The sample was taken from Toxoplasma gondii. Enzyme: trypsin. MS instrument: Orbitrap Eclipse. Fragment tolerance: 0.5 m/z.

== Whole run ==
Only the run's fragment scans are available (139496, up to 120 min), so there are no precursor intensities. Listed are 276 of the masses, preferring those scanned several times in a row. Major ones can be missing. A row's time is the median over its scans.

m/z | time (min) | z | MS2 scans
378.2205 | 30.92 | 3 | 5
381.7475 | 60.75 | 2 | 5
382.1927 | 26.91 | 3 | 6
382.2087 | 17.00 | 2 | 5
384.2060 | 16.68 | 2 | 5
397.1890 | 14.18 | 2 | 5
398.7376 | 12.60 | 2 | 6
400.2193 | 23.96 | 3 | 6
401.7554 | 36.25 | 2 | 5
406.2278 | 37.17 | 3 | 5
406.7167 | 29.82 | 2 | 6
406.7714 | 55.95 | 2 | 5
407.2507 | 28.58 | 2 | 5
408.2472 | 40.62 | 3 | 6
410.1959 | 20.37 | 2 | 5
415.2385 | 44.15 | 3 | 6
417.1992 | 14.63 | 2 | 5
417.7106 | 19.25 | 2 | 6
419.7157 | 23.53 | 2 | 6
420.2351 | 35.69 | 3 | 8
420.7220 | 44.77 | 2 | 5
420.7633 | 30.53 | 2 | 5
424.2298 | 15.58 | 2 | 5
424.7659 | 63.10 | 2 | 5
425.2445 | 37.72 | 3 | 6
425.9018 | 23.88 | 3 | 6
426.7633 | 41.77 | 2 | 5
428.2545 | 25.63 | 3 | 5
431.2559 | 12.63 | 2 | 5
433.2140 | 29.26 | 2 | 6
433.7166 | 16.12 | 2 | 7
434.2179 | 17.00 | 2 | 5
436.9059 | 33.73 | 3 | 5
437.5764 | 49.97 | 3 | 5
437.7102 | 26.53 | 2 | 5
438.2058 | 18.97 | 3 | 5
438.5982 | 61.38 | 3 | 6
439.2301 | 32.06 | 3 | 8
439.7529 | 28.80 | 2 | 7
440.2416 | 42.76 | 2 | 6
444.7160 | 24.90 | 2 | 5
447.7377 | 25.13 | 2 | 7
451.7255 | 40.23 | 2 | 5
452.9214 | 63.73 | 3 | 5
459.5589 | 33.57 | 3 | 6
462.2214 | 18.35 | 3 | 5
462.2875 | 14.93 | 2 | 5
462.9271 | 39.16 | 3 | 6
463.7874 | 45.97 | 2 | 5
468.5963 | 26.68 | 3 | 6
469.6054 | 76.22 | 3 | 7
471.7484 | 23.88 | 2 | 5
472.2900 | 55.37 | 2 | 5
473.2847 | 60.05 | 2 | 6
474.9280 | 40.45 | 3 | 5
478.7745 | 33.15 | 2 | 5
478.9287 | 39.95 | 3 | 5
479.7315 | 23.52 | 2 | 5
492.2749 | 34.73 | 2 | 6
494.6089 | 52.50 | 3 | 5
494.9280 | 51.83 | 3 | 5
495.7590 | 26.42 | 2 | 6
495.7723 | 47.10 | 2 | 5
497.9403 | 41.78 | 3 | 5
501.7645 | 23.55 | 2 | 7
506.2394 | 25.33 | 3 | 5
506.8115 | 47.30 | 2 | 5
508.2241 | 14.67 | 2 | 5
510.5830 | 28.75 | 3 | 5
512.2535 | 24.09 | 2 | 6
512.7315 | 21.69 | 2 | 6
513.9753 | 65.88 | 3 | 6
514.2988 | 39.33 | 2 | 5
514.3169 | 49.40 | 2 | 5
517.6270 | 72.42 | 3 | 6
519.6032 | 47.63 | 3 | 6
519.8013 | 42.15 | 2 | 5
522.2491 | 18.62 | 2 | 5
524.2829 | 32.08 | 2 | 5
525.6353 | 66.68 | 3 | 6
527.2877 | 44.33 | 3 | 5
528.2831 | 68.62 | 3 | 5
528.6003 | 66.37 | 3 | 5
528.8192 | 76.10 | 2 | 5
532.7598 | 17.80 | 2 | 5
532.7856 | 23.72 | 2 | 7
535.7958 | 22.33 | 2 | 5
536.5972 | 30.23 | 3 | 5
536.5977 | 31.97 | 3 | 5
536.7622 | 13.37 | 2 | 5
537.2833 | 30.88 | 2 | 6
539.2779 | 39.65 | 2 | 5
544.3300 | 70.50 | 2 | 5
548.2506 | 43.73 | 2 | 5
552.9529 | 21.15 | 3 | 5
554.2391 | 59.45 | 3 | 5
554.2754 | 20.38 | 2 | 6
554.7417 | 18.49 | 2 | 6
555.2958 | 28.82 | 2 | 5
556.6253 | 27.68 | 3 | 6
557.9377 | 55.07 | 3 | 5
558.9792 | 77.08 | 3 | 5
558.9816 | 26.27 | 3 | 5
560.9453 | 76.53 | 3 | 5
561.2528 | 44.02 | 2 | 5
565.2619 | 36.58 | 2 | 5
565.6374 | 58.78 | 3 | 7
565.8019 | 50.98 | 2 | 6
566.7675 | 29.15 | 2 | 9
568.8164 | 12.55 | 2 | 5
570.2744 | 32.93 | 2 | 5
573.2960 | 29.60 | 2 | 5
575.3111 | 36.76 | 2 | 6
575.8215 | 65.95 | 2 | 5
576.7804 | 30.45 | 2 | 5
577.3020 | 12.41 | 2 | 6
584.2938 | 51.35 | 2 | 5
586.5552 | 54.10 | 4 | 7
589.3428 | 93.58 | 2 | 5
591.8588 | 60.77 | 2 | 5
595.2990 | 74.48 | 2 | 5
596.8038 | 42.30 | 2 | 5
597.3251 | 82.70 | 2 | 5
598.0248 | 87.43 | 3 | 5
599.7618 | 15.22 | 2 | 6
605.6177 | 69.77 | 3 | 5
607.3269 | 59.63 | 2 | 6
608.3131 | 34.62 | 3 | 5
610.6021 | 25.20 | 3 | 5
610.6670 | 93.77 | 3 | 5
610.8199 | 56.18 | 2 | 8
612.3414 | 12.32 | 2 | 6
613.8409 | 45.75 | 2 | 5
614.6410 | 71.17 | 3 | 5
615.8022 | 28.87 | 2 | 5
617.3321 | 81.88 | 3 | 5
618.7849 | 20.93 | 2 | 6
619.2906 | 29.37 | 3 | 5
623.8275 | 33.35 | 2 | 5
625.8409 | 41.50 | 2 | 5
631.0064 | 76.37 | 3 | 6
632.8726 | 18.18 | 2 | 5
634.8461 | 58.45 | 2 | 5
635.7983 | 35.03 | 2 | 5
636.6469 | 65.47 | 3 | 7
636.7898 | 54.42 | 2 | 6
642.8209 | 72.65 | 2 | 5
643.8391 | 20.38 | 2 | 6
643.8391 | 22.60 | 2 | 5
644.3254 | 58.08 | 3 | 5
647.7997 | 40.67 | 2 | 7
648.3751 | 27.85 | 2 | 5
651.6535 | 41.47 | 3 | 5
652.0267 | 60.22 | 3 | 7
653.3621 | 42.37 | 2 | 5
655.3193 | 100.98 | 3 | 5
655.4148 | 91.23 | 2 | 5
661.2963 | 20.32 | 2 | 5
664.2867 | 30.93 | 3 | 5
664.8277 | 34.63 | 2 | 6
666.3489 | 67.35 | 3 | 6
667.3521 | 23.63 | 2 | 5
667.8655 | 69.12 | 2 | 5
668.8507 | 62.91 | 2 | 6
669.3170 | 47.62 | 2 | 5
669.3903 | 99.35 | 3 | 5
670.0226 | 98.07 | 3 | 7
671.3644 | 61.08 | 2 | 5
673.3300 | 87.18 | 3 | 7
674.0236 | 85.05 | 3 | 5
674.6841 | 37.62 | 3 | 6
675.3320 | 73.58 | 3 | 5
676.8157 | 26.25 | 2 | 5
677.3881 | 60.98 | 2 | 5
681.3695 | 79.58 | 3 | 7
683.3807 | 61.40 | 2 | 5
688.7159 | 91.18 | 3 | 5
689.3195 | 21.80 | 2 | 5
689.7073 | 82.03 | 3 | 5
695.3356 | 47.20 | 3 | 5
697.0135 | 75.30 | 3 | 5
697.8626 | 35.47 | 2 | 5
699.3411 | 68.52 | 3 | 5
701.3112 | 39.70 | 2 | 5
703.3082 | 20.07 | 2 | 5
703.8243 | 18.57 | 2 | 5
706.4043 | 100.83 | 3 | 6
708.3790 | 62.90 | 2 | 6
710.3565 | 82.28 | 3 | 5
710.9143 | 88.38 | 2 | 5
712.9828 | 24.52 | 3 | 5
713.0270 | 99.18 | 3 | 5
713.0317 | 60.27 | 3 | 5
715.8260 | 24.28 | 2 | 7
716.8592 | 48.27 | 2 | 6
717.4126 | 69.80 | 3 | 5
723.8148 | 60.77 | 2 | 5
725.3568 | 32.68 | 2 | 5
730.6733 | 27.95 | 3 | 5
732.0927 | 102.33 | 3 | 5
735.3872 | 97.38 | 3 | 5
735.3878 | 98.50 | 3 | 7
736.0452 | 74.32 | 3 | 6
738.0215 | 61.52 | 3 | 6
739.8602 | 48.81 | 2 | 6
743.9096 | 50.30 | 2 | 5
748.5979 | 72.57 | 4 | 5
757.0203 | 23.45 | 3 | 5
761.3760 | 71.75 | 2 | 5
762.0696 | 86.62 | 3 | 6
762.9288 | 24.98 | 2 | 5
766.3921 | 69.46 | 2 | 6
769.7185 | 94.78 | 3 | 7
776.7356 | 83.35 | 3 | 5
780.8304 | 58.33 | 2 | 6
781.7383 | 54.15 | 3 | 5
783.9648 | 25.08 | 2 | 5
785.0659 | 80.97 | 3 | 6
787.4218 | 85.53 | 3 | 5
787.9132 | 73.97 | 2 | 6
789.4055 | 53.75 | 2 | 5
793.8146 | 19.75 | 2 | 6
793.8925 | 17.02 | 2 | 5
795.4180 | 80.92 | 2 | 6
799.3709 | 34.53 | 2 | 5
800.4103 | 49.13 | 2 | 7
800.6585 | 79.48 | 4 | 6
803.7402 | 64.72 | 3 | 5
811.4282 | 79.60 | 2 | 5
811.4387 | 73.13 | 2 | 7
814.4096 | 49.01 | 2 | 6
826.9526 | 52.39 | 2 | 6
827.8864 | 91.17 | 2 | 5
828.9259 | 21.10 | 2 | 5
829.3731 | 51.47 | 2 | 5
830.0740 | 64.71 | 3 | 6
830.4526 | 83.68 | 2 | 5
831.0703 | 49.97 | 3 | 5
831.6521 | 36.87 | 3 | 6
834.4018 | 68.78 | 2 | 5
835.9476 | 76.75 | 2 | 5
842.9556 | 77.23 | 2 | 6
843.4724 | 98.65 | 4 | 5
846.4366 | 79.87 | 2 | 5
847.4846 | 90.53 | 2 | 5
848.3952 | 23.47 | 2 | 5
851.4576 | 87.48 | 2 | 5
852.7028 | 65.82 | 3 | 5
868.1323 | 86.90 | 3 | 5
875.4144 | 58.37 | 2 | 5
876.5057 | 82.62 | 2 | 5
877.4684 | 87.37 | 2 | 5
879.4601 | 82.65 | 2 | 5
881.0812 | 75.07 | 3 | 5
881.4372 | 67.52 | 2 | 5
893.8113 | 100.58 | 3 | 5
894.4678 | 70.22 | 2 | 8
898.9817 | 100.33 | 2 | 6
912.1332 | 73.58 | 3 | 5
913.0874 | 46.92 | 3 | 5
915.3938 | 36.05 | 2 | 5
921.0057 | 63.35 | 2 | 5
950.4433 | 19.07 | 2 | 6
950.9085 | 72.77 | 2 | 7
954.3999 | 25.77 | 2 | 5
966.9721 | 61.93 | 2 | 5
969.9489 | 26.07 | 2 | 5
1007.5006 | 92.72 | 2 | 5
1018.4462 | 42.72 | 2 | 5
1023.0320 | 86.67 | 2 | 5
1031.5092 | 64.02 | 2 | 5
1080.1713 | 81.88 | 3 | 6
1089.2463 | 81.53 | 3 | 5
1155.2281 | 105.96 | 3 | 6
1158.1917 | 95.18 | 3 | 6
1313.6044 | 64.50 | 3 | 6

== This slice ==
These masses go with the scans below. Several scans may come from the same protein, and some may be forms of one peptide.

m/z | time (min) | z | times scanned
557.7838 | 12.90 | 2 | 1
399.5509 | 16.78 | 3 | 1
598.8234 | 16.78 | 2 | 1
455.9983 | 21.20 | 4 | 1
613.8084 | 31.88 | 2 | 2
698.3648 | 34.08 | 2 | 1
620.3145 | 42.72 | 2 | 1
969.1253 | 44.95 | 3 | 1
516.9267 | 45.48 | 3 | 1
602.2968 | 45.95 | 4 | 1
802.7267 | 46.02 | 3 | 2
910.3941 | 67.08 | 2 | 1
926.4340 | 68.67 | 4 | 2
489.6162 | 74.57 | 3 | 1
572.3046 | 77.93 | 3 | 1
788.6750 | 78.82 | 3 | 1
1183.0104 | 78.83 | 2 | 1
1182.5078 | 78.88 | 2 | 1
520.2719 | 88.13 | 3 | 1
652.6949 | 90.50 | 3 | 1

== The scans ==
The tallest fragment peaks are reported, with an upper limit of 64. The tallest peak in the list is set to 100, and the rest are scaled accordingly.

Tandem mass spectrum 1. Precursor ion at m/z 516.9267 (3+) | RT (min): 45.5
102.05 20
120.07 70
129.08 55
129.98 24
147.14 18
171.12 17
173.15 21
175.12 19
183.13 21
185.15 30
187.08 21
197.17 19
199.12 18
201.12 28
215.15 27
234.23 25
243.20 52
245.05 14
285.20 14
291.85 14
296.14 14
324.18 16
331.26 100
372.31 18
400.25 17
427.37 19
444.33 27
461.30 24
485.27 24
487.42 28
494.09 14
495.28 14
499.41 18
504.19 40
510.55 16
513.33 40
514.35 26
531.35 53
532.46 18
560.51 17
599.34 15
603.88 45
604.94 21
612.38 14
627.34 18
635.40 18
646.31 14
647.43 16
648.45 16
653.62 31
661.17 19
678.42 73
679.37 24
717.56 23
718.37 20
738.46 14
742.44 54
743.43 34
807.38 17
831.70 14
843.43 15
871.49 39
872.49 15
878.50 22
Peptide: GREGLNDEFSLPSK
Confidence: 99%
Other contenders: none close
Protein: Transmembrane protein (TGRH88_001340, A0A7J6KEW0)
Assigned peaks: 331.26 (y3) | 678.42 (y6) | 120.07 (immonium F) | 129.08 (y1-H2O) | 742.44 (b7) | 531.35 (y5) | 603.88 (y11++) | 513.33 (b5) | 871.49 (b8) | 743.43 (b7 13C) | 444.33 (y4) | 234.23 (y2) | 679.37 (y6 13C) | 197.17 (b2-NH3) | 427.37 (b8-H2O++ or y4-NH3) | 532.46 (y5 13C) | 147.14 (y1) | 627.34 (b6) | 807.38 (y7) | 400.25 (b4) | 872.49 (b8 13C) | 599.34 (a6)

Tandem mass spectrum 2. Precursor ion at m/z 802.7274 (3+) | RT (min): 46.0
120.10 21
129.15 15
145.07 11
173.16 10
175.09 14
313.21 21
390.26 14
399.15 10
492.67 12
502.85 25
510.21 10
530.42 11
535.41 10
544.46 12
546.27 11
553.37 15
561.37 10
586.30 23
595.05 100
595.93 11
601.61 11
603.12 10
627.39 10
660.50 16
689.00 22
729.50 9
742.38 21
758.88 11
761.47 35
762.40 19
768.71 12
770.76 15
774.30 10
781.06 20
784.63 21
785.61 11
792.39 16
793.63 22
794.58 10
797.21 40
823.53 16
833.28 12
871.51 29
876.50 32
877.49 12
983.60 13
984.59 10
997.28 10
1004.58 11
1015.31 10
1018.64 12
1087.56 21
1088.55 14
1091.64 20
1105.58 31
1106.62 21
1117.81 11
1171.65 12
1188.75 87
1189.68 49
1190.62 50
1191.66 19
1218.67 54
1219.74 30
Relative to scan 1, the neutral mass is about 857.40 Da heavier. Shared peaks include scan 1's b6, b7 and b8. Moved by the same mass: scan 1's y1 to 1004.58 (y10 here), y2 to 1091.64 (y11 here), y3 to 1188.75 (y12 here).
Peptide: GREGLNDEFSLPSKDTGNVASGR
Confidence: 99%
Other contenders: none close
Protein: Transmembrane protein (TGRH88_001340, A0A7J6KEW0)
Assigned peaks: 595.05 (y12++) | 1188.75 (y12) | 1218.67 (b11) | 1189.68 (y12 13C) | 761.47 (y8) | 876.50 (y9) | 1105.58 (b10) | 1219.74 (b11 13C) | 871.51 (b8) | 502.85 (y10++) | 742.38 (b7) | 1087.56 (b10-H2O) | 120.10 (immonium F) | 1106.62 (b10 13C) | 1091.64 (y11) | 762.40 (y8 13C) | 660.50 (y7) | 823.53 (b15++) | 553.37 (b10++) | 390.26 (y4) | 175.09 (y1) | 833.28 (y16++) | 877.49 (y9 13C) | 1171.65 (y12-NH3) | 768.71 (y15++) | 1018.64 (b9) | 1004.58 (y10) | 546.27 (y11++) | 627.39 (b6)

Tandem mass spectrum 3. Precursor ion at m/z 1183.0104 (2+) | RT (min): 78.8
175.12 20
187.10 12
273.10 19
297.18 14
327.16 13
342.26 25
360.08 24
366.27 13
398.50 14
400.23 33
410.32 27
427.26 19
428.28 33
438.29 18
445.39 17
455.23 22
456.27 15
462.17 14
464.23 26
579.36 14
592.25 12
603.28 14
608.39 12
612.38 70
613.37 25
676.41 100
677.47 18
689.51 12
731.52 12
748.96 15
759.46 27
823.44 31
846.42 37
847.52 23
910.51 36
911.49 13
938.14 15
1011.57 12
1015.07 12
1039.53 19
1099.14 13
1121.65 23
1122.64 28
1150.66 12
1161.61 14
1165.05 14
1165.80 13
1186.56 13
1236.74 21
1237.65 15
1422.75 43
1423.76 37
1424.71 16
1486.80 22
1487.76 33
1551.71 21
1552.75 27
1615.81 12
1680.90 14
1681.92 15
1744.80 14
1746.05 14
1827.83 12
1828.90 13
Peptide: TGNSLFEEGEDFQSFPDM[Oxidation]AAR as its M+1 isotope
Confidence: 99%
Other contenders: none close
Protein: Transmembrane protein (TGRH88_001340, A0A7J6KEW0)
Assigned peaks: 676.41 (y6) | 910.51 (y8) | 823.44 (y7) | 464.23 (y4) | 342.26 (b4-H2O) | 360.08 (b4) | 455.23 (b5-H2O) | 1486.80 (y13) | 175.12 (y1) | 273.10 (b3) | 677.47 (y6 13C) | 445.39 (a5) | 1744.80 (y15) | 579.36 (y5) | 1161.61 (b11-H2O) | 603.28 (b6-NH3) | 911.49 (y8 13C) | 592.25 (a6) | 731.52 (b7-H2O) | 1615.81 (y14)

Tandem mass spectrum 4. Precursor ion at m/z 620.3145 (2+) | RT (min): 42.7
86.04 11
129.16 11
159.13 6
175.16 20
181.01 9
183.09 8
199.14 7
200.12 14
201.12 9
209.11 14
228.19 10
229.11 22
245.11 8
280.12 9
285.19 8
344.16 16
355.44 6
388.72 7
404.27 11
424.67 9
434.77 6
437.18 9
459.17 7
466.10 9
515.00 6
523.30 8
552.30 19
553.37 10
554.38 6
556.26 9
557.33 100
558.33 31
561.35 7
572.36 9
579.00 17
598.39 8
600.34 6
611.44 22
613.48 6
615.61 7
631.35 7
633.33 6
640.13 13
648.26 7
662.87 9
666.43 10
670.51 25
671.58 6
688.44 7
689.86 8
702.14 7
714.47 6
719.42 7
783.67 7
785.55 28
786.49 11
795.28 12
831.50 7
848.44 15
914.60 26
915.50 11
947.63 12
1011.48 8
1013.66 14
Peptide: EPVEDIPAVDR
Confidence: 99%
Other contenders: none close
Protein: Transmembrane protein (TGRH88_001340, A0A7J6KEW0)
Assigned peaks: 557.33 (y5) | 558.33 (y5 13C) | 785.55 (y7) | 914.60 (y8) | 670.51 (y6) | 611.44 (p-H2O++) | 175.16 (y1) | 552.30 (b5-H2O) | 209.11 (b2-H2O) | 1013.66 (y9) | 786.49 (y7 13C) | 915.50 (y8 13C) | 199.14 (a2) | 671.58 (y6 13C)

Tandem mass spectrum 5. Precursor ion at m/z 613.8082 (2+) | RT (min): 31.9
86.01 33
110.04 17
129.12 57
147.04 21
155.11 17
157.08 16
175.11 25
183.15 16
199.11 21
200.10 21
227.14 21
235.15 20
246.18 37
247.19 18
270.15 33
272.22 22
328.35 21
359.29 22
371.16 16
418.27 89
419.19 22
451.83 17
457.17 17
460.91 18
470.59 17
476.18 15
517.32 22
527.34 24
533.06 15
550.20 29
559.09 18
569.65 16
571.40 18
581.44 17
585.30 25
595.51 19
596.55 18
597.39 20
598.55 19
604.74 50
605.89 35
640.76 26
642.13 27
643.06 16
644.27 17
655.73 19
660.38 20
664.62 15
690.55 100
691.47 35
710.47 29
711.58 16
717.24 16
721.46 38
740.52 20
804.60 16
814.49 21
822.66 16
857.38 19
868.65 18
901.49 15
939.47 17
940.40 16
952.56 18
Peptide: STVAM[Oxidation]GFVPSSK
Confidence: 99%
Other contenders: none close
Protein: non-specific serine/threonine protein kinase (TGME49_229630, S8F350)
Assigned peaks: 418.27 (y4) | 129.12 (y1-H2O) | 604.74 (p-H2O++) | 721.46 (y7) | 270.15 (b3-H2O) | 710.47 (b7) | 517.32 (y5) | 359.29 (b4) | 419.19 (y4 13C) | 147.04 (y1) | 939.47 (y9) | 711.58 (b7 13C)

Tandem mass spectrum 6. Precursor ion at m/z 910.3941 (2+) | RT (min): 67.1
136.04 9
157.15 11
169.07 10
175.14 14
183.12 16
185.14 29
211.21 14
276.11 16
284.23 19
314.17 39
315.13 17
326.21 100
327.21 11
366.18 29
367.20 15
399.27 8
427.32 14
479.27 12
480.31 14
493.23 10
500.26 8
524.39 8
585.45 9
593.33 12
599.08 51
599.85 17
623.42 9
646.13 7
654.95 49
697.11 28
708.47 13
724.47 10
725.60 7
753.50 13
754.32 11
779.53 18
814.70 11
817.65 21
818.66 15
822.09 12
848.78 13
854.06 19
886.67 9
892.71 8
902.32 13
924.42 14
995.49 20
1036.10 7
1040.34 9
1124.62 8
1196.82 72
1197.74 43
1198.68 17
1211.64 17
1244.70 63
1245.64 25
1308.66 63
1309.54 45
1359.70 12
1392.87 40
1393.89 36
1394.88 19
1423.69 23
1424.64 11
Peptide: DAPLDPSEAAEWM[Oxidation]DTR
Confidence: 99%
Other contenders: none close
Protein: Transmembrane protein (TGRH88_001340, A0A7J6KEW0)
Assigned peaks: 1308.66 (y11) | 654.95 (y11++) | 1309.54 (y11 13C) | 1423.69 (y12) | 817.65 (y14++) | 995.49 (y8) | 284.23 (b3) | 1211.64 (y10) | 276.11 (y2) | 924.42 (y7) | 175.14 (y1) | 157.15 (y1-H2O) | 1424.64 (y12 13C) | 169.07 (b2-H2O) | 724.47 (y5) | 1124.62 (y9) | 646.13 (y11-H2O++)

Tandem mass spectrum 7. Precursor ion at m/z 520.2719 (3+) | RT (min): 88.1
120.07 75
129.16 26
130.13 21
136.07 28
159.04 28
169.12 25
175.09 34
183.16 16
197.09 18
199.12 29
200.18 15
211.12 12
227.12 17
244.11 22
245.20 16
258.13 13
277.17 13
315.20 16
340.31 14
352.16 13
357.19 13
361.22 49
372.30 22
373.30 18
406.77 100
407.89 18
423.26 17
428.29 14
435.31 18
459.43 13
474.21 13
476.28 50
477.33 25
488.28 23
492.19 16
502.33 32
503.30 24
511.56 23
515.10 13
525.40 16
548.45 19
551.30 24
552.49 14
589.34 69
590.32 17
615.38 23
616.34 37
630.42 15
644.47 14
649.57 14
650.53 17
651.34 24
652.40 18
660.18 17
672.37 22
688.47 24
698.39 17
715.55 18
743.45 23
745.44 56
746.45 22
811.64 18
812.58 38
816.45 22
Peptide: WGALPFAAGVIDGER
Confidence: 99%
Other contenders: none close
Protein: Transmembrane protein (TGRH88_001340, A0A7J6KEW0)
Assigned peaks: 120.07 (immonium F) | 589.34 (y5) | 745.44 (y7) | 476.28 (y4) | 361.22 (y3) | 175.09 (y1) | 688.47 (y6) | 743.45 (b7) | 816.45 (y8) | 372.30 (b7++) | 746.45 (y7 13C) | 244.11 (b2) | 672.37 (b6) | 590.32 (y5 13C) | 525.40 (b5) | 315.20 (b3) | 428.29 (b4)

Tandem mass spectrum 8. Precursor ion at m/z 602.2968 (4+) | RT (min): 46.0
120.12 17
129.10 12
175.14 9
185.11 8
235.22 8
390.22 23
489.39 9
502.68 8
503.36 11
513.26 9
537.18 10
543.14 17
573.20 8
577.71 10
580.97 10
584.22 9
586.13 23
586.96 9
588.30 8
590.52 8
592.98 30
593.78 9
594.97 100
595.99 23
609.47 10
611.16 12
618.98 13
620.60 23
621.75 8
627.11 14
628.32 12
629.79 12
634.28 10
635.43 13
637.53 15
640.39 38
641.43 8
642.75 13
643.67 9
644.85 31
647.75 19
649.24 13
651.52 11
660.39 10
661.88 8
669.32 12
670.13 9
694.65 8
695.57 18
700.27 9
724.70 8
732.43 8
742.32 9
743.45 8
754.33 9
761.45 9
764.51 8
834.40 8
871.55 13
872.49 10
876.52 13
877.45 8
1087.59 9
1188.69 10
The same neutral mass as scan 2, at another charge and at about the same time. The peaks in common include that scan's y1, y4, y7, y8, y9, y10++, y12 and y12++.
Peptide: GREGLNDEFSLPSKDTGNVASGR
Confidence: 99%
Other contenders: none close
Protein: Transmembrane protein (TGRH88_001340, A0A7J6KEW0)
Assigned peaks: 594.97 (y12++) | 640.39 (b18+++) | 390.22 (y4) | 120.12 (immonium F) | 876.52 (y9) | 871.55 (b8) | 651.52 (y13++) | 1188.69 (y12) | 660.39 (y7) | 761.45 (y8) | 489.39 (y5) | 1087.59 (b10-H2O) | 175.14 (y1) | 742.32 (b7) | 513.26 (b5) | 877.45 (y9 13C) | 502.68 (y10++)

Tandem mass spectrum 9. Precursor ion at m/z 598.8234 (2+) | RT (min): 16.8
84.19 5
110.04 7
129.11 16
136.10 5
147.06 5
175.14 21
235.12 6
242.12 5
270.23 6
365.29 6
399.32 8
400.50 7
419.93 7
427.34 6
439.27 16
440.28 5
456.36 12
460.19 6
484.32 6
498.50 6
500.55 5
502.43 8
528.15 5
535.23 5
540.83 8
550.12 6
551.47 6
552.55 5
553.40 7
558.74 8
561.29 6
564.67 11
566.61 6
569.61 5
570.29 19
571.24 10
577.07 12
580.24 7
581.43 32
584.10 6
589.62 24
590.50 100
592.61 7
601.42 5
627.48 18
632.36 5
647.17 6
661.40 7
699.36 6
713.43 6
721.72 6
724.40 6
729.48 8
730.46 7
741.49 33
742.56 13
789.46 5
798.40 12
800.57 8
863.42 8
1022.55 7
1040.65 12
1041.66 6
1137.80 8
Peptide: RLEVENPPSR
Confidence: 99%
Other contenders: none close
Protein: Transmembrane protein (TGRH88_001340, A0A7J6KEW0)
Assigned peaks: 741.49 (b6) | 589.62 (p-H2O++) | 175.14 (y1) | 570.29 (y5) | 627.48 (b5) | 439.27 (y4-NH3) | 129.11 (a1) | 742.56 (b6 13C) | 798.40 (y7) | 1040.65 (y9) | 456.36 (y4) | 399.32 (b3) | 553.40 (y5-NH3) | 498.50 (b4) | 270.23 (b2) | 699.36 (y6) | 1041.66 (y9 13C) | 724.40 (b6-NH3) | 440.28 (y4-NH3 13C)

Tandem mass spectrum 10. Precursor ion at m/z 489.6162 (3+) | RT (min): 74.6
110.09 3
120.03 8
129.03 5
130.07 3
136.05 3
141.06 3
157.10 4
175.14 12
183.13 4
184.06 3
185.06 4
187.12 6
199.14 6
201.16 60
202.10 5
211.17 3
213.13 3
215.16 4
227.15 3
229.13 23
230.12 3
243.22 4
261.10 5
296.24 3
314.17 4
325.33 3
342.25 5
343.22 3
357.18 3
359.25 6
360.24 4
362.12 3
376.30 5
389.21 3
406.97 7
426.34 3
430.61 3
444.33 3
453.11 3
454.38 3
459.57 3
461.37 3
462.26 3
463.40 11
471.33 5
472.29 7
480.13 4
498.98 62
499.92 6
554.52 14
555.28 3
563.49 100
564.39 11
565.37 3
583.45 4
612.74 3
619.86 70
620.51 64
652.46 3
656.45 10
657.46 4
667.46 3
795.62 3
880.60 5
Peptide: DLLEAIRPAELAR
Confidence: 99%
Other contenders: none close
Protein: non-specific serine/threonine protein kinase (TGME49_229630, S8F350)
Assigned peaks: 563.49 (y10++) | 619.86 (y11++) | 498.98 (y9++) | 201.16 (a2) | 229.13 (b2) | 554.52 (y10-H2O++) | 175.14 (y1) | 463.40 (y8++) | 656.45 (y6) | 359.25 (y3) | 657.46 (y6 13C) | 157.10 (y1-H2O) | 211.17 (b2-H2O)

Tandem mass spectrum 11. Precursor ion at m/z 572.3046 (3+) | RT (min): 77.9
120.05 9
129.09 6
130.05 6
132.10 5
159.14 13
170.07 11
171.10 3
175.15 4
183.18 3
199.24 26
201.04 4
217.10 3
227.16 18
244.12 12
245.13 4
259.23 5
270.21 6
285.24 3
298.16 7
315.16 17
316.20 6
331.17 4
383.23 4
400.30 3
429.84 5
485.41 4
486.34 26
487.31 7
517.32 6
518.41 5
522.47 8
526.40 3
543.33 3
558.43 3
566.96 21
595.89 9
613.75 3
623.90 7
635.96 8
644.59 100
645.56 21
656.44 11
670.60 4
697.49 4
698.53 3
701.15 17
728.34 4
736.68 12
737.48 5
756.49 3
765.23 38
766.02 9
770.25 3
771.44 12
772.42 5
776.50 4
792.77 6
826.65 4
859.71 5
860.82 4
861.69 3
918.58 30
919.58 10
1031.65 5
Against scan 7, this peptide measures about 156.10 Da heavier. Recurring here: that scan's b2, b3 and y1. Shifted by that mass: that scan's y3 to 517.32 (y4 here).
Peptide: WGALPFAAGVIDGERR
Confidence: 99%
Other contenders: none close
Protein: Transmembrane protein (TGRH88_001340, A0A7J6KEW0)
Assigned peaks: 644.59 (y12++) | 765.23 (y15++) | 315.16 (b3) | 701.15 (y13++) | 159.14 (immonium W) | 736.68 (y14++) | 244.12 (b2) | 120.05 (immonium F) | 595.89 (y11++) | 522.47 (y10++) | 517.32 (y4) | 175.15 (y1) | 331.17 (y2)

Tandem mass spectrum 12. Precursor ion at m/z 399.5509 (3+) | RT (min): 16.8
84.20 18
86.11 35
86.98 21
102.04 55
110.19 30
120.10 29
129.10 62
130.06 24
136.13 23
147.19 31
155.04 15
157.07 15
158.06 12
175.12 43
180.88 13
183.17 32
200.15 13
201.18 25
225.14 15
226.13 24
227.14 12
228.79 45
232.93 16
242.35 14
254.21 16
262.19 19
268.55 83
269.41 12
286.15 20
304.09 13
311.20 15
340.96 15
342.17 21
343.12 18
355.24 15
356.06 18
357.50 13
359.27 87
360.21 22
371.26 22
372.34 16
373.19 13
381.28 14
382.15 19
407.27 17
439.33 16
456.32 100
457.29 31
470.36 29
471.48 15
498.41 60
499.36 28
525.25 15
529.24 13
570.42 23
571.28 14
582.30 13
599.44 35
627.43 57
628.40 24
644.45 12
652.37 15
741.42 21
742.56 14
The same neutral mass as scan 9, in a different charge state and at about the same time. The peaks in common include scan 9's b4, b5, b6, y1, y4 and y5.
Peptide: RLEVENPPSR
Confidence: 99%
Other contenders: none close
Protein: Transmembrane protein (TGRH88_001340, A0A7J6KEW0)
Assigned peaks: 456.32 (y4) | 359.27 (y3) | 129.10 (a1) | 498.41 (b4) | 627.43 (b5) | 228.79 (y4++) | 175.12 (y1) | 86.11 (immonium L/I) | 457.29 (y4 13C) | 470.36 (a4) | 628.40 (b5 13C) | 570.42 (y5) | 360.21 (y3 13C) | 371.26 (a3 or b6++) | 741.42 (b6) | 262.19 (y2) | 439.33 (y4-NH3) | 381.28 (b3-H2O) | 200.15 (b3++)

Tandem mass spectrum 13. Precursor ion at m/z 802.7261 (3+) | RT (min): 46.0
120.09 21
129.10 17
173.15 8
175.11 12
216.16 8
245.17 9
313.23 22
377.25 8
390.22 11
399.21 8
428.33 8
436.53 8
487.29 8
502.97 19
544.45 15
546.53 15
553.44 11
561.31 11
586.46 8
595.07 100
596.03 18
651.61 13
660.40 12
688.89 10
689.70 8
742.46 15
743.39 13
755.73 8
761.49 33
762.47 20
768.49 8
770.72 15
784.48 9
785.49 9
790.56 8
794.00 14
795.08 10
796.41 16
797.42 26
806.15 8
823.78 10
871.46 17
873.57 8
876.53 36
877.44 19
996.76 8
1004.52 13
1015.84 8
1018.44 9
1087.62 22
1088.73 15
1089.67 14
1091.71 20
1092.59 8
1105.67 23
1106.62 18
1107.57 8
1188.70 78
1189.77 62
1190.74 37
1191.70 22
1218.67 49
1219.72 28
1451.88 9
Same neutral mass as scan 8, in a different charge state and at about the same time. Recurring here: that scan's y4, y7, y8, y9, y10++, y12, y12++ and y13++.
Peptide: GREGLNDEFSLPSKDTGNVASGR
Confidence: 99%
Other contenders: none close
Protein: Transmembrane protein (TGRH88_001340, A0A7J6KEW0)
Assigned peaks: 595.07 (y12++) | 1188.70 (y12) | 1189.77 (y12 13C) | 1218.67 (b11) | 876.53 (y9) | 761.49 (y8) | 1219.72 (b11 13C) | 1105.67 (b10) | 120.09 (immonium F) | 1091.71 (y11) | 762.47 (y8 13C) | 502.97 (y10++) | 877.44 (y9 13C) | 1106.62 (b10 13C) | 871.46 (b8) | 546.53 (y11++) | 742.46 (b7) | 1004.52 (y10) | 651.61 (y13++) | 175.11 (y1) | 660.40 (y7) | 390.22 (y4) | 553.44 (b10++) | 823.78 (b15++) | 688.89 (y20+++) | 1018.44 (b9) | 768.49 (y15++) | 436.53 (b8++) | 1092.59 (y11 13C)

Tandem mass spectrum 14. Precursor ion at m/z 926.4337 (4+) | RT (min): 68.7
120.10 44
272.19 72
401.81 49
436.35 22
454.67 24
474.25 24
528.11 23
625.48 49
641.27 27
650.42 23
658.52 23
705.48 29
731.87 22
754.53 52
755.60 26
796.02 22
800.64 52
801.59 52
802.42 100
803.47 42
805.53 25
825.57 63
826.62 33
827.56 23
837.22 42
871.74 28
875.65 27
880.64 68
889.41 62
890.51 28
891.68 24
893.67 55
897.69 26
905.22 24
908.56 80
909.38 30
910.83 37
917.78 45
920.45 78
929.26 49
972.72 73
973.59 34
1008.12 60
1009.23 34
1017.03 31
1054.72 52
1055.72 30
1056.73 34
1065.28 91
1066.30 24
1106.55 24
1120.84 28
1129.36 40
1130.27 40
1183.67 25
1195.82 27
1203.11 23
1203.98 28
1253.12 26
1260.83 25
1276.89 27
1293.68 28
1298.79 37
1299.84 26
Peptide: RLLLEEATQEDFENASALSSHNEGTASPSGQEER
Confidence: 90%
Other contenders: none close
Protein: Transmembrane protein (TGRH88_001340, A0A7J6KEW0)
Assigned peaks: 802.42 (y7) | 1065.28 (y21++) | 908.56 (b8-H2O) | 972.72 (y19++) | 880.64 (b15++) | 825.57 (b7) | 889.41 (y8) | 1008.12 (y20++) | 893.67 (y17++) | 1054.72 (b9) | 754.53 (b6) | 929.26 (y18++) | 401.81 (y7++) | 625.48 (b5) | 120.10 (immonium F) | 803.47 (y7 13C) | 1129.36 (y22++) | 1298.79 (b11) | 826.62 (b7 13C) | 909.38 (b8-H2O 13C) | 1055.72 (b9 13C) | 705.48 (y6) | 890.51 (y8 13C) | 1299.84 (b11 13C) | 755.60 (b6 13C) | 1260.83 (y24++) | 1183.67 (b10) | 528.11 (b9++) | 1203.11 (y23++)

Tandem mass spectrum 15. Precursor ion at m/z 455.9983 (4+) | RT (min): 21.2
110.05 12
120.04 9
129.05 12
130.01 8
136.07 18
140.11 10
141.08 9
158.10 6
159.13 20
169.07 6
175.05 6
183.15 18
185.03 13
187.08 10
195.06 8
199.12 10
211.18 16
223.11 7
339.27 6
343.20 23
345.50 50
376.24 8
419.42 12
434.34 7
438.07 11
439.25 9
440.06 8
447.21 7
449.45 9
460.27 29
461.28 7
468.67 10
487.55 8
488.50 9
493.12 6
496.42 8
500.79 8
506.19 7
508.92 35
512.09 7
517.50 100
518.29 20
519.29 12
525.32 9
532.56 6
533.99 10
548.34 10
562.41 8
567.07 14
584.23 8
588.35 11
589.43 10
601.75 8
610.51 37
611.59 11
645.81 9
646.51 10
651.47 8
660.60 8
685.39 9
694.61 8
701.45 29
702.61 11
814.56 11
Peptide: ETGENASVPVVGRPRPR
Confidence: 98%
Other contenders: none close
Protein: Transmembrane protein (TGRH88_001340, A0A7J6KEW0)
Assigned peaks: 517.50 (y9++) | 345.50 (y9+++) | 610.51 (y11++) | 567.07 (y10++) | 419.42 (y7++) | 468.67 (y8++) | 525.32 (y4) | 645.81 (y12++) | 584.23 (b6-H2O) | 434.34 (b9-H2O++) | 158.10 (y1-NH3) | 175.05 (y1)

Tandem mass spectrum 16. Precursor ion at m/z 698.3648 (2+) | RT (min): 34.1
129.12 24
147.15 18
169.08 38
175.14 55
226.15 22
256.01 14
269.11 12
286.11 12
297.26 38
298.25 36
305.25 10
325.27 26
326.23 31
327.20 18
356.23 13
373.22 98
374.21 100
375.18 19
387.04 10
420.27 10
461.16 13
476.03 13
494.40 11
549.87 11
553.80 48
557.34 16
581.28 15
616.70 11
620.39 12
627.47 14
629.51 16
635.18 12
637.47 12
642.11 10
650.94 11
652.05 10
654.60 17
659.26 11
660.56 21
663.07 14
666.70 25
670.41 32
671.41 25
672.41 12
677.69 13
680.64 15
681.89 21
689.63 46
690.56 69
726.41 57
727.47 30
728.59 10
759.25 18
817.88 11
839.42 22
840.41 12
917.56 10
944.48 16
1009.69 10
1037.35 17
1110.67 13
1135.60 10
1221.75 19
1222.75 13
Against scan 4, the neutral mass is about 156.10 Da heavier. The peaks in common include that scan's y1, y5 and y6.
Peptide: REPVEDIPAVDR
Confidence: 99%
Other contenders: none close
Protein: Transmembrane protein (TGRH88_001340, A0A7J6KEW0)
Assigned peaks: 726.41 (b6) | 175.14 (y1) | 553.80 (b10++) | 689.63 (p-H2O++) | 670.41 (y6) | 727.47 (b6 13C) | 129.12 (a1) | 839.42 (b7) | 557.34 (y5) | 1110.67 (y10) | 840.41 (b7 13C) | 286.11 (b2) | 620.39 (y11++) | 269.11 (b2-NH3) | 420.27 (b7++)

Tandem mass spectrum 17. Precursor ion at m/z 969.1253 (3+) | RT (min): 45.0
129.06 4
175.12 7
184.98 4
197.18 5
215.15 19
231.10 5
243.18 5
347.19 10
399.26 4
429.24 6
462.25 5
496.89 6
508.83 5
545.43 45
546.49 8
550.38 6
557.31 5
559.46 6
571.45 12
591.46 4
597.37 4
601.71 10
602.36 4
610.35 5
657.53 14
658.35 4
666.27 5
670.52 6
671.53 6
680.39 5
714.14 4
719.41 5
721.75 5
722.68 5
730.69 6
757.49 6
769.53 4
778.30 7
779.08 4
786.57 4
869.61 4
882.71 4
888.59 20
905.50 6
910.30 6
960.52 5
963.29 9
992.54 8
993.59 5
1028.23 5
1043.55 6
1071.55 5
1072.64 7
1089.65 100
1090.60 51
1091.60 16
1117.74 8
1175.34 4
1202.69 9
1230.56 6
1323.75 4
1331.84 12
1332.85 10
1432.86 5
Peptide: ELPSEDKEASGDTLTEIPSGEKEDTAR as its M+1 isotope
Confidence: 99%
Other contenders: none close
Protein: Transmembrane protein (TGRH88_001340, A0A7J6KEW0)
Assigned peaks: 1089.65 (y10) | 1090.60 (y10 13C) | 545.43 (y10++) | 215.15 (a2) | 1331.84 (y12 or y25++) | 347.19 (y3) | 1202.69 (y11) | 992.54 (y9) | 1117.74 (y21++) | 1072.64 (y10-NH3) | 175.12 (y1) | 905.50 (y8) | 496.89 (y9++) | 243.18 (b2) | 719.41 (y6) | 680.39 (b13++) | 993.59 (y9 13C) | 462.25 (y4) | 1432.86 (y13) | 1071.55 (y10-H2O) | 591.46 (y5) | 1175.34 (y22++)

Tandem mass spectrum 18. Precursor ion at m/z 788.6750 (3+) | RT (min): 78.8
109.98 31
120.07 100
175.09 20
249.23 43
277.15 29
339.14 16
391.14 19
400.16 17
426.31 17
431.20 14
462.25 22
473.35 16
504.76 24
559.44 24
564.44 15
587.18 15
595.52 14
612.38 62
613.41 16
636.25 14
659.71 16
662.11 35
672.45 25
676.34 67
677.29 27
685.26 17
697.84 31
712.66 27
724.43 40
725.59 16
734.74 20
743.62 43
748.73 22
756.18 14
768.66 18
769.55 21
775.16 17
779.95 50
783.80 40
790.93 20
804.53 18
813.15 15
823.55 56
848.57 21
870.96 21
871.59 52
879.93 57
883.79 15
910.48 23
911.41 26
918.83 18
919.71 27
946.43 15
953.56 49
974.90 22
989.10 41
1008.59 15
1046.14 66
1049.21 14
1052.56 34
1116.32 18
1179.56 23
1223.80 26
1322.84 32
Peptide: TGNSLFEEGEDFQSFPDM[Oxidation]AAR
Confidence: 90%
Other contenders: none close
Protein: Transmembrane protein (TGRH88_001340, A0A7J6KEW0)
Assigned peaks: 120.07 (immonium F) | 676.34 (y6) | 823.55 (y7) | 743.62 (y13++) | 677.29 (y6 13C) | 910.48 (y8) | 1179.56 (b11) | 175.09 (y1) | 473.35 (b5) | 946.43 (y16++)

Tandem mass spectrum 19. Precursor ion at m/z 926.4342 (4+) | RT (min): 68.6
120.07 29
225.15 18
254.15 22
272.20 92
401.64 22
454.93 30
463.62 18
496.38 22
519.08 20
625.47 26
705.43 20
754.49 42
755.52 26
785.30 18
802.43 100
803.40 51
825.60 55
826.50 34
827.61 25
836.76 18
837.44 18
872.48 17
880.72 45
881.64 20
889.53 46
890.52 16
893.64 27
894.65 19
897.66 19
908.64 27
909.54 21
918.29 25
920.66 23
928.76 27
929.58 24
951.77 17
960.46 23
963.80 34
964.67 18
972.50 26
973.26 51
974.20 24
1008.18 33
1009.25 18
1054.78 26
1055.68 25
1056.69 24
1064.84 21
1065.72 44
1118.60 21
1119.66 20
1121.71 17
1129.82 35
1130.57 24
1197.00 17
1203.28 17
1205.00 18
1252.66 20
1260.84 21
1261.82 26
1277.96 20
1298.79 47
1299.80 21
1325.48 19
Same precursor as scan 14 and at about the same time. The peaks in common include scan 14's y7, y8, y17++, y19++, y20++, y22++, y23++ and y24++.
Peptide: RLLLEEATQEDFENASALSSHNEGTASPSGQEER
Confidence: 99%
Other contenders: none close
Protein: Transmembrane protein (TGRH88_001340, A0A7J6KEW0)
Assigned peaks: 802.43 (y7) | 825.60 (b7) | 803.40 (y7 13C) | 1298.79 (b11) | 889.53 (y8) | 880.72 (b15++) | 754.49 (b6) | 1129.82 (y22++) | 826.50 (b7 13C) | 1008.18 (y20++) | 120.07 (immonium F) | 893.64 (y17++) | 908.64 (b8-H2O) | 1054.78 (b9) | 625.47 (b5) | 972.50 (y19++) | 755.52 (b6 13C) | 960.46 (y9) | 496.38 (b4) | 1299.80 (b11 13C) | 1260.84 (y24++) | 1118.60 (y11) | 705.43 (y6) | 1325.48 (y25++) | 1203.28 (y23++) | 872.48 (y8-NH3) | 890.52 (y8 13C)

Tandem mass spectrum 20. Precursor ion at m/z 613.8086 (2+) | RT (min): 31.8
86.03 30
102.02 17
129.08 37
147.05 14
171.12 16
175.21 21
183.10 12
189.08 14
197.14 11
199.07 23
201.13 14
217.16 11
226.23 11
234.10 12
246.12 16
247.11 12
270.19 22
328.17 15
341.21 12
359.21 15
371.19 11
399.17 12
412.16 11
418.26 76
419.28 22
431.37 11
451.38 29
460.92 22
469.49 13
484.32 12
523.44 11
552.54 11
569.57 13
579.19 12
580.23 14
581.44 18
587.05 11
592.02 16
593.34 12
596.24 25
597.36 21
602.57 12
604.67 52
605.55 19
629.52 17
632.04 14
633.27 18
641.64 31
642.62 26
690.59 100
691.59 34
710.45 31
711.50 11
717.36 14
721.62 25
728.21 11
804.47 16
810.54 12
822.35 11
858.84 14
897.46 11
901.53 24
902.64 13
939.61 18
Same precursor as scan 5 and at about the same time. The peaks in common include scan 5's b4, b7, y1, y4, y7 and y9.
Peptide: STVAM[Oxidation]GFVPSSK
Confidence: 99%
Other contenders: none close
Protein: non-specific serine/threonine protein kinase (TGME49_229630, S8F350)
Assigned peaks: 418.26 (y4) | 604.67 (p-H2O++) | 129.08 (y1-H2O) | 710.45 (b7) | 721.62 (y7) | 419.28 (y4 13C) | 270.19 (b3-H2O) | 939.61 (y9) | 171.12 (b2-H2O) | 359.21 (b4) | 147.05 (y1) | 189.08 (b2) | 234.10 (y2) | 341.21 (b4-H2O) | 711.50 (b7 13C)

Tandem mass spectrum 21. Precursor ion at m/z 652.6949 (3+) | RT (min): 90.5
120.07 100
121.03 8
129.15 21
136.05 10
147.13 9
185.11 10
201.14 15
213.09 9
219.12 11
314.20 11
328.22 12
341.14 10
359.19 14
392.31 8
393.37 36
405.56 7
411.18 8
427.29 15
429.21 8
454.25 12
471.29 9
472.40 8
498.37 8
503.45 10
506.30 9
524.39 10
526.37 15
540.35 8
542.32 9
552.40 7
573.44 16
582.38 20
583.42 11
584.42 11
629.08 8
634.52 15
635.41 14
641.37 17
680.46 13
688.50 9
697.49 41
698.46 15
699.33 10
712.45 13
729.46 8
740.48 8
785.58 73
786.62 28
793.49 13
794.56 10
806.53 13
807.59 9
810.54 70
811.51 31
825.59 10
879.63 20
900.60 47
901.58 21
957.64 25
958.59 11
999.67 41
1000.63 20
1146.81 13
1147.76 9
Peptide: DLKPENIFVDPDTLVLK
Confidence: 99%
Other contenders: none close
Protein: non-specific serine/threonine protein kinase (TGME49_229630, S8F350)
Assigned peaks: 120.07 (immonium F) | 785.58 (y7) | 810.54 (b7) | 900.60 (y8) | 999.67 (y9) | 697.49 (b6) | 393.37 (y7++) | 811.51 (b7 13C) | 786.62 (y7 13C) | 957.64 (b8) | 901.58 (y8 13C) | 129.15 (y1-H2O) | 1000.63 (y9 13C) | 573.44 (y5) | 698.46 (b6 13C) | 201.14 (a2) | 680.46 (b6-NH3) | 793.49 (b7-NH3) | 1146.81 (y10) | 958.59 (b8 13C) | 1147.76 (y10 13C) | 147.13 (y1) | 688.50 (y6) | 472.40 (y4)

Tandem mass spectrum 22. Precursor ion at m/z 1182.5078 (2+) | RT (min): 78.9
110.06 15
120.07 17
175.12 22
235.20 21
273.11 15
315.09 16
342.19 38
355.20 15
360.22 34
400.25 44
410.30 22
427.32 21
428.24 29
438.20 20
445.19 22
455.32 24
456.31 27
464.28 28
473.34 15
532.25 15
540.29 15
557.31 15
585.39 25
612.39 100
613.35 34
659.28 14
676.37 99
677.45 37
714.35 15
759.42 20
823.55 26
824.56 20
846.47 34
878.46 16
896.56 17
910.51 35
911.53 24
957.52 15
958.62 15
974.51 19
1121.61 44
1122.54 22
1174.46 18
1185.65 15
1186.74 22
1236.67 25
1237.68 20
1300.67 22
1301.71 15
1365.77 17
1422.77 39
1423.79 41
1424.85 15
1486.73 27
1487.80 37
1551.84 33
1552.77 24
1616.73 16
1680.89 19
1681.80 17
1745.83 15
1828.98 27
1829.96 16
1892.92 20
The same neutral mass as scan 18, in a different charge state and at about the same time. Shared peaks include scan 18's b5, y1, y6, y7 and y8.
Peptide: TGNSLFEEGEDFQSFPDM[Oxidation]AAR
Confidence: 99%
Other contenders: none close
Protein: Transmembrane protein (TGRH88_001340, A0A7J6KEW0)
Assigned peaks: 676.37 (y6) | 342.19 (b4-H2O) | 677.45 (y6 13C) | 910.51 (y8) | 360.22 (b4) | 464.28 (y4) | 1486.73 (y13) | 456.31 (b5-NH3) | 823.55 (y7) | 455.32 (b5-H2O) | 911.53 (y8 13C) | 175.12 (y1) | 1300.67 (y11) | 120.07 (immonium F) | 878.46 (b8) | 1185.65 (y10) | 273.11 (b3) | 1301.71 (y11 13C) | 473.34 (b5) | 659.28 (y6-NH3)

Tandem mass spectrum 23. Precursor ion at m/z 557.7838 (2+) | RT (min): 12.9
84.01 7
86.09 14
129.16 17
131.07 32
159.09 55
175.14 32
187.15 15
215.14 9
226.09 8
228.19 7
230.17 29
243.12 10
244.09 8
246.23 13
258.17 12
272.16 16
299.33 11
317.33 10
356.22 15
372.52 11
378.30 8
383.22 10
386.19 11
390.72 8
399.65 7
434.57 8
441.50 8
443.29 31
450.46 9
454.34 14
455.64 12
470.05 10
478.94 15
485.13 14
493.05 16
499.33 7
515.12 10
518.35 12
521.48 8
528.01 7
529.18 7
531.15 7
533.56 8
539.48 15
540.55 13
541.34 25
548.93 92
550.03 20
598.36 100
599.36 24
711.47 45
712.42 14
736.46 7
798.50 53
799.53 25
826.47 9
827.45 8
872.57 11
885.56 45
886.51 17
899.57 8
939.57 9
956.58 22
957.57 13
Peptide: SAASSLGSAHAR
Confidence: 99%
Other contenders: none close
Protein: Transmembrane protein (TGRH88_001340, A0A7J6KEW0)
Assigned peaks: 598.36 (y6) | 548.93 (p-H2O++) | 159.09 (b2) | 798.50 (y8) | 885.56 (y9) | 711.47 (y7) | 131.07 (a2) | 175.14 (y1) | 443.29 (y9++) | 230.17 (b3) | 541.34 (y5) | 799.53 (y8 13C) | 599.36 (y6 13C) | 956.58 (y10) | 886.51 (y9 13C) | 356.22 (y7++) | 478.94 (y10++) | 712.42 (y7 13C) | 86.09 (immonium L/I) | 454.34 (y4) | 957.57 (y10 13C) | 246.23 (y2) | 386.19 (b5-H2O) | 317.33 (b4) | 383.22 (y3) | 390.72 (y8-H2O++) | 228.19 (y2-H2O) | 399.65 (y8++) | 499.33 (b6-H2O)

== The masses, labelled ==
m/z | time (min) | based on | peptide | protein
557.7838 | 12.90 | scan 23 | SAASSLGSAHAR | Transmembrane protein (A0A7J6KEW0)
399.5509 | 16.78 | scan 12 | RLEVENPPSR | Transmembrane protein (A0A7J6KEW0)
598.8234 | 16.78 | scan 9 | RLEVENPPSR | Transmembrane protein (A0A7J6KEW0)
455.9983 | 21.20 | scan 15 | ETGENASVPVVGRPRPR | Transmembrane protein (A0A7J6KEW0)
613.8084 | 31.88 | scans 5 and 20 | STVAM[Oxidation]GFVPSSK | non-specific serine/threonine protein kinase (S8F350)
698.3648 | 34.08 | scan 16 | REPVEDIPAVDR | Transmembrane protein (A0A7J6KEW0)
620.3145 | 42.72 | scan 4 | EPVEDIPAVDR | Transmembrane protein (A0A7J6KEW0)
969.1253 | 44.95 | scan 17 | ELPSEDKEASGDTLTEIPSGEKEDTAR as its M+1 isotope | Transmembrane protein (A0A7J6KEW0)
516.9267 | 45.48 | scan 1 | GREGLNDEFSLPSK | Transmembrane protein (A0A7J6KEW0)
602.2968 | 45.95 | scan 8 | GREGLNDEFSLPSKDTGNVASGR | Transmembrane protein (A0A7J6KEW0)
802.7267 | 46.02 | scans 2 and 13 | GREGLNDEFSLPSKDTGNVASGR | Transmembrane protein (A0A7J6KEW0)
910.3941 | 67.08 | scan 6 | DAPLDPSEAAEWM[Oxidation]DTR | Transmembrane protein (A0A7J6KEW0)
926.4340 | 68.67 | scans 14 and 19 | RLLLEEATQEDFENASALSSHNEGTASPSGQEER | Transmembrane protein (A0A7J6KEW0)
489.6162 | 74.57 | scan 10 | DLLEAIRPAELAR | non-specific serine/threonine protein kinase (S8F350)
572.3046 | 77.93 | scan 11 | WGALPFAAGVIDGERR | Transmembrane protein (A0A7J6KEW0)
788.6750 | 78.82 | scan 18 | TGNSLFEEGEDFQSFPDM[Oxidation]AAR | Transmembrane protein (A0A7J6KEW0)
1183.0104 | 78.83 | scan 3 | TGNSLFEEGEDFQSFPDM[Oxidation]AAR as its M+1 isotope | Transmembrane protein (A0A7J6KEW0)
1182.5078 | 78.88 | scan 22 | TGNSLFEEGEDFQSFPDM[Oxidation]AAR | Transmembrane protein (A0A7J6KEW0)
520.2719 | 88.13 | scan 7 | WGALPFAAGVIDGER | Transmembrane protein (A0A7J6KEW0)
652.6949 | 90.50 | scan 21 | DLKPENIFVDPDTLVLK | non-specific serine/threonine protein kinase (S8F350)

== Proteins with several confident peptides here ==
- Scans 1, 2, 3, 4, 6, 7, 8, 9, 11, 12, 13, 14, 15, 16, 17, 18, 19, 22 and 23: 13 peptides of Transmembrane protein (TGRH88_001340, A0A7J6KEW0). These scans cover residues 272-292, 392-420, 466-488, 527-536, 540-555, 643-654, 722-737, 836-869 and 883-909 of its 1468 residues.
- Scans 5, 10, 20 and 21: 3 peptides of non-specific serine/threonine protein kinase (TGME49_229630, S8F350). These scans cover residues 4665-4677, 4718-4729 and 4759-4775 of its 5072 residues.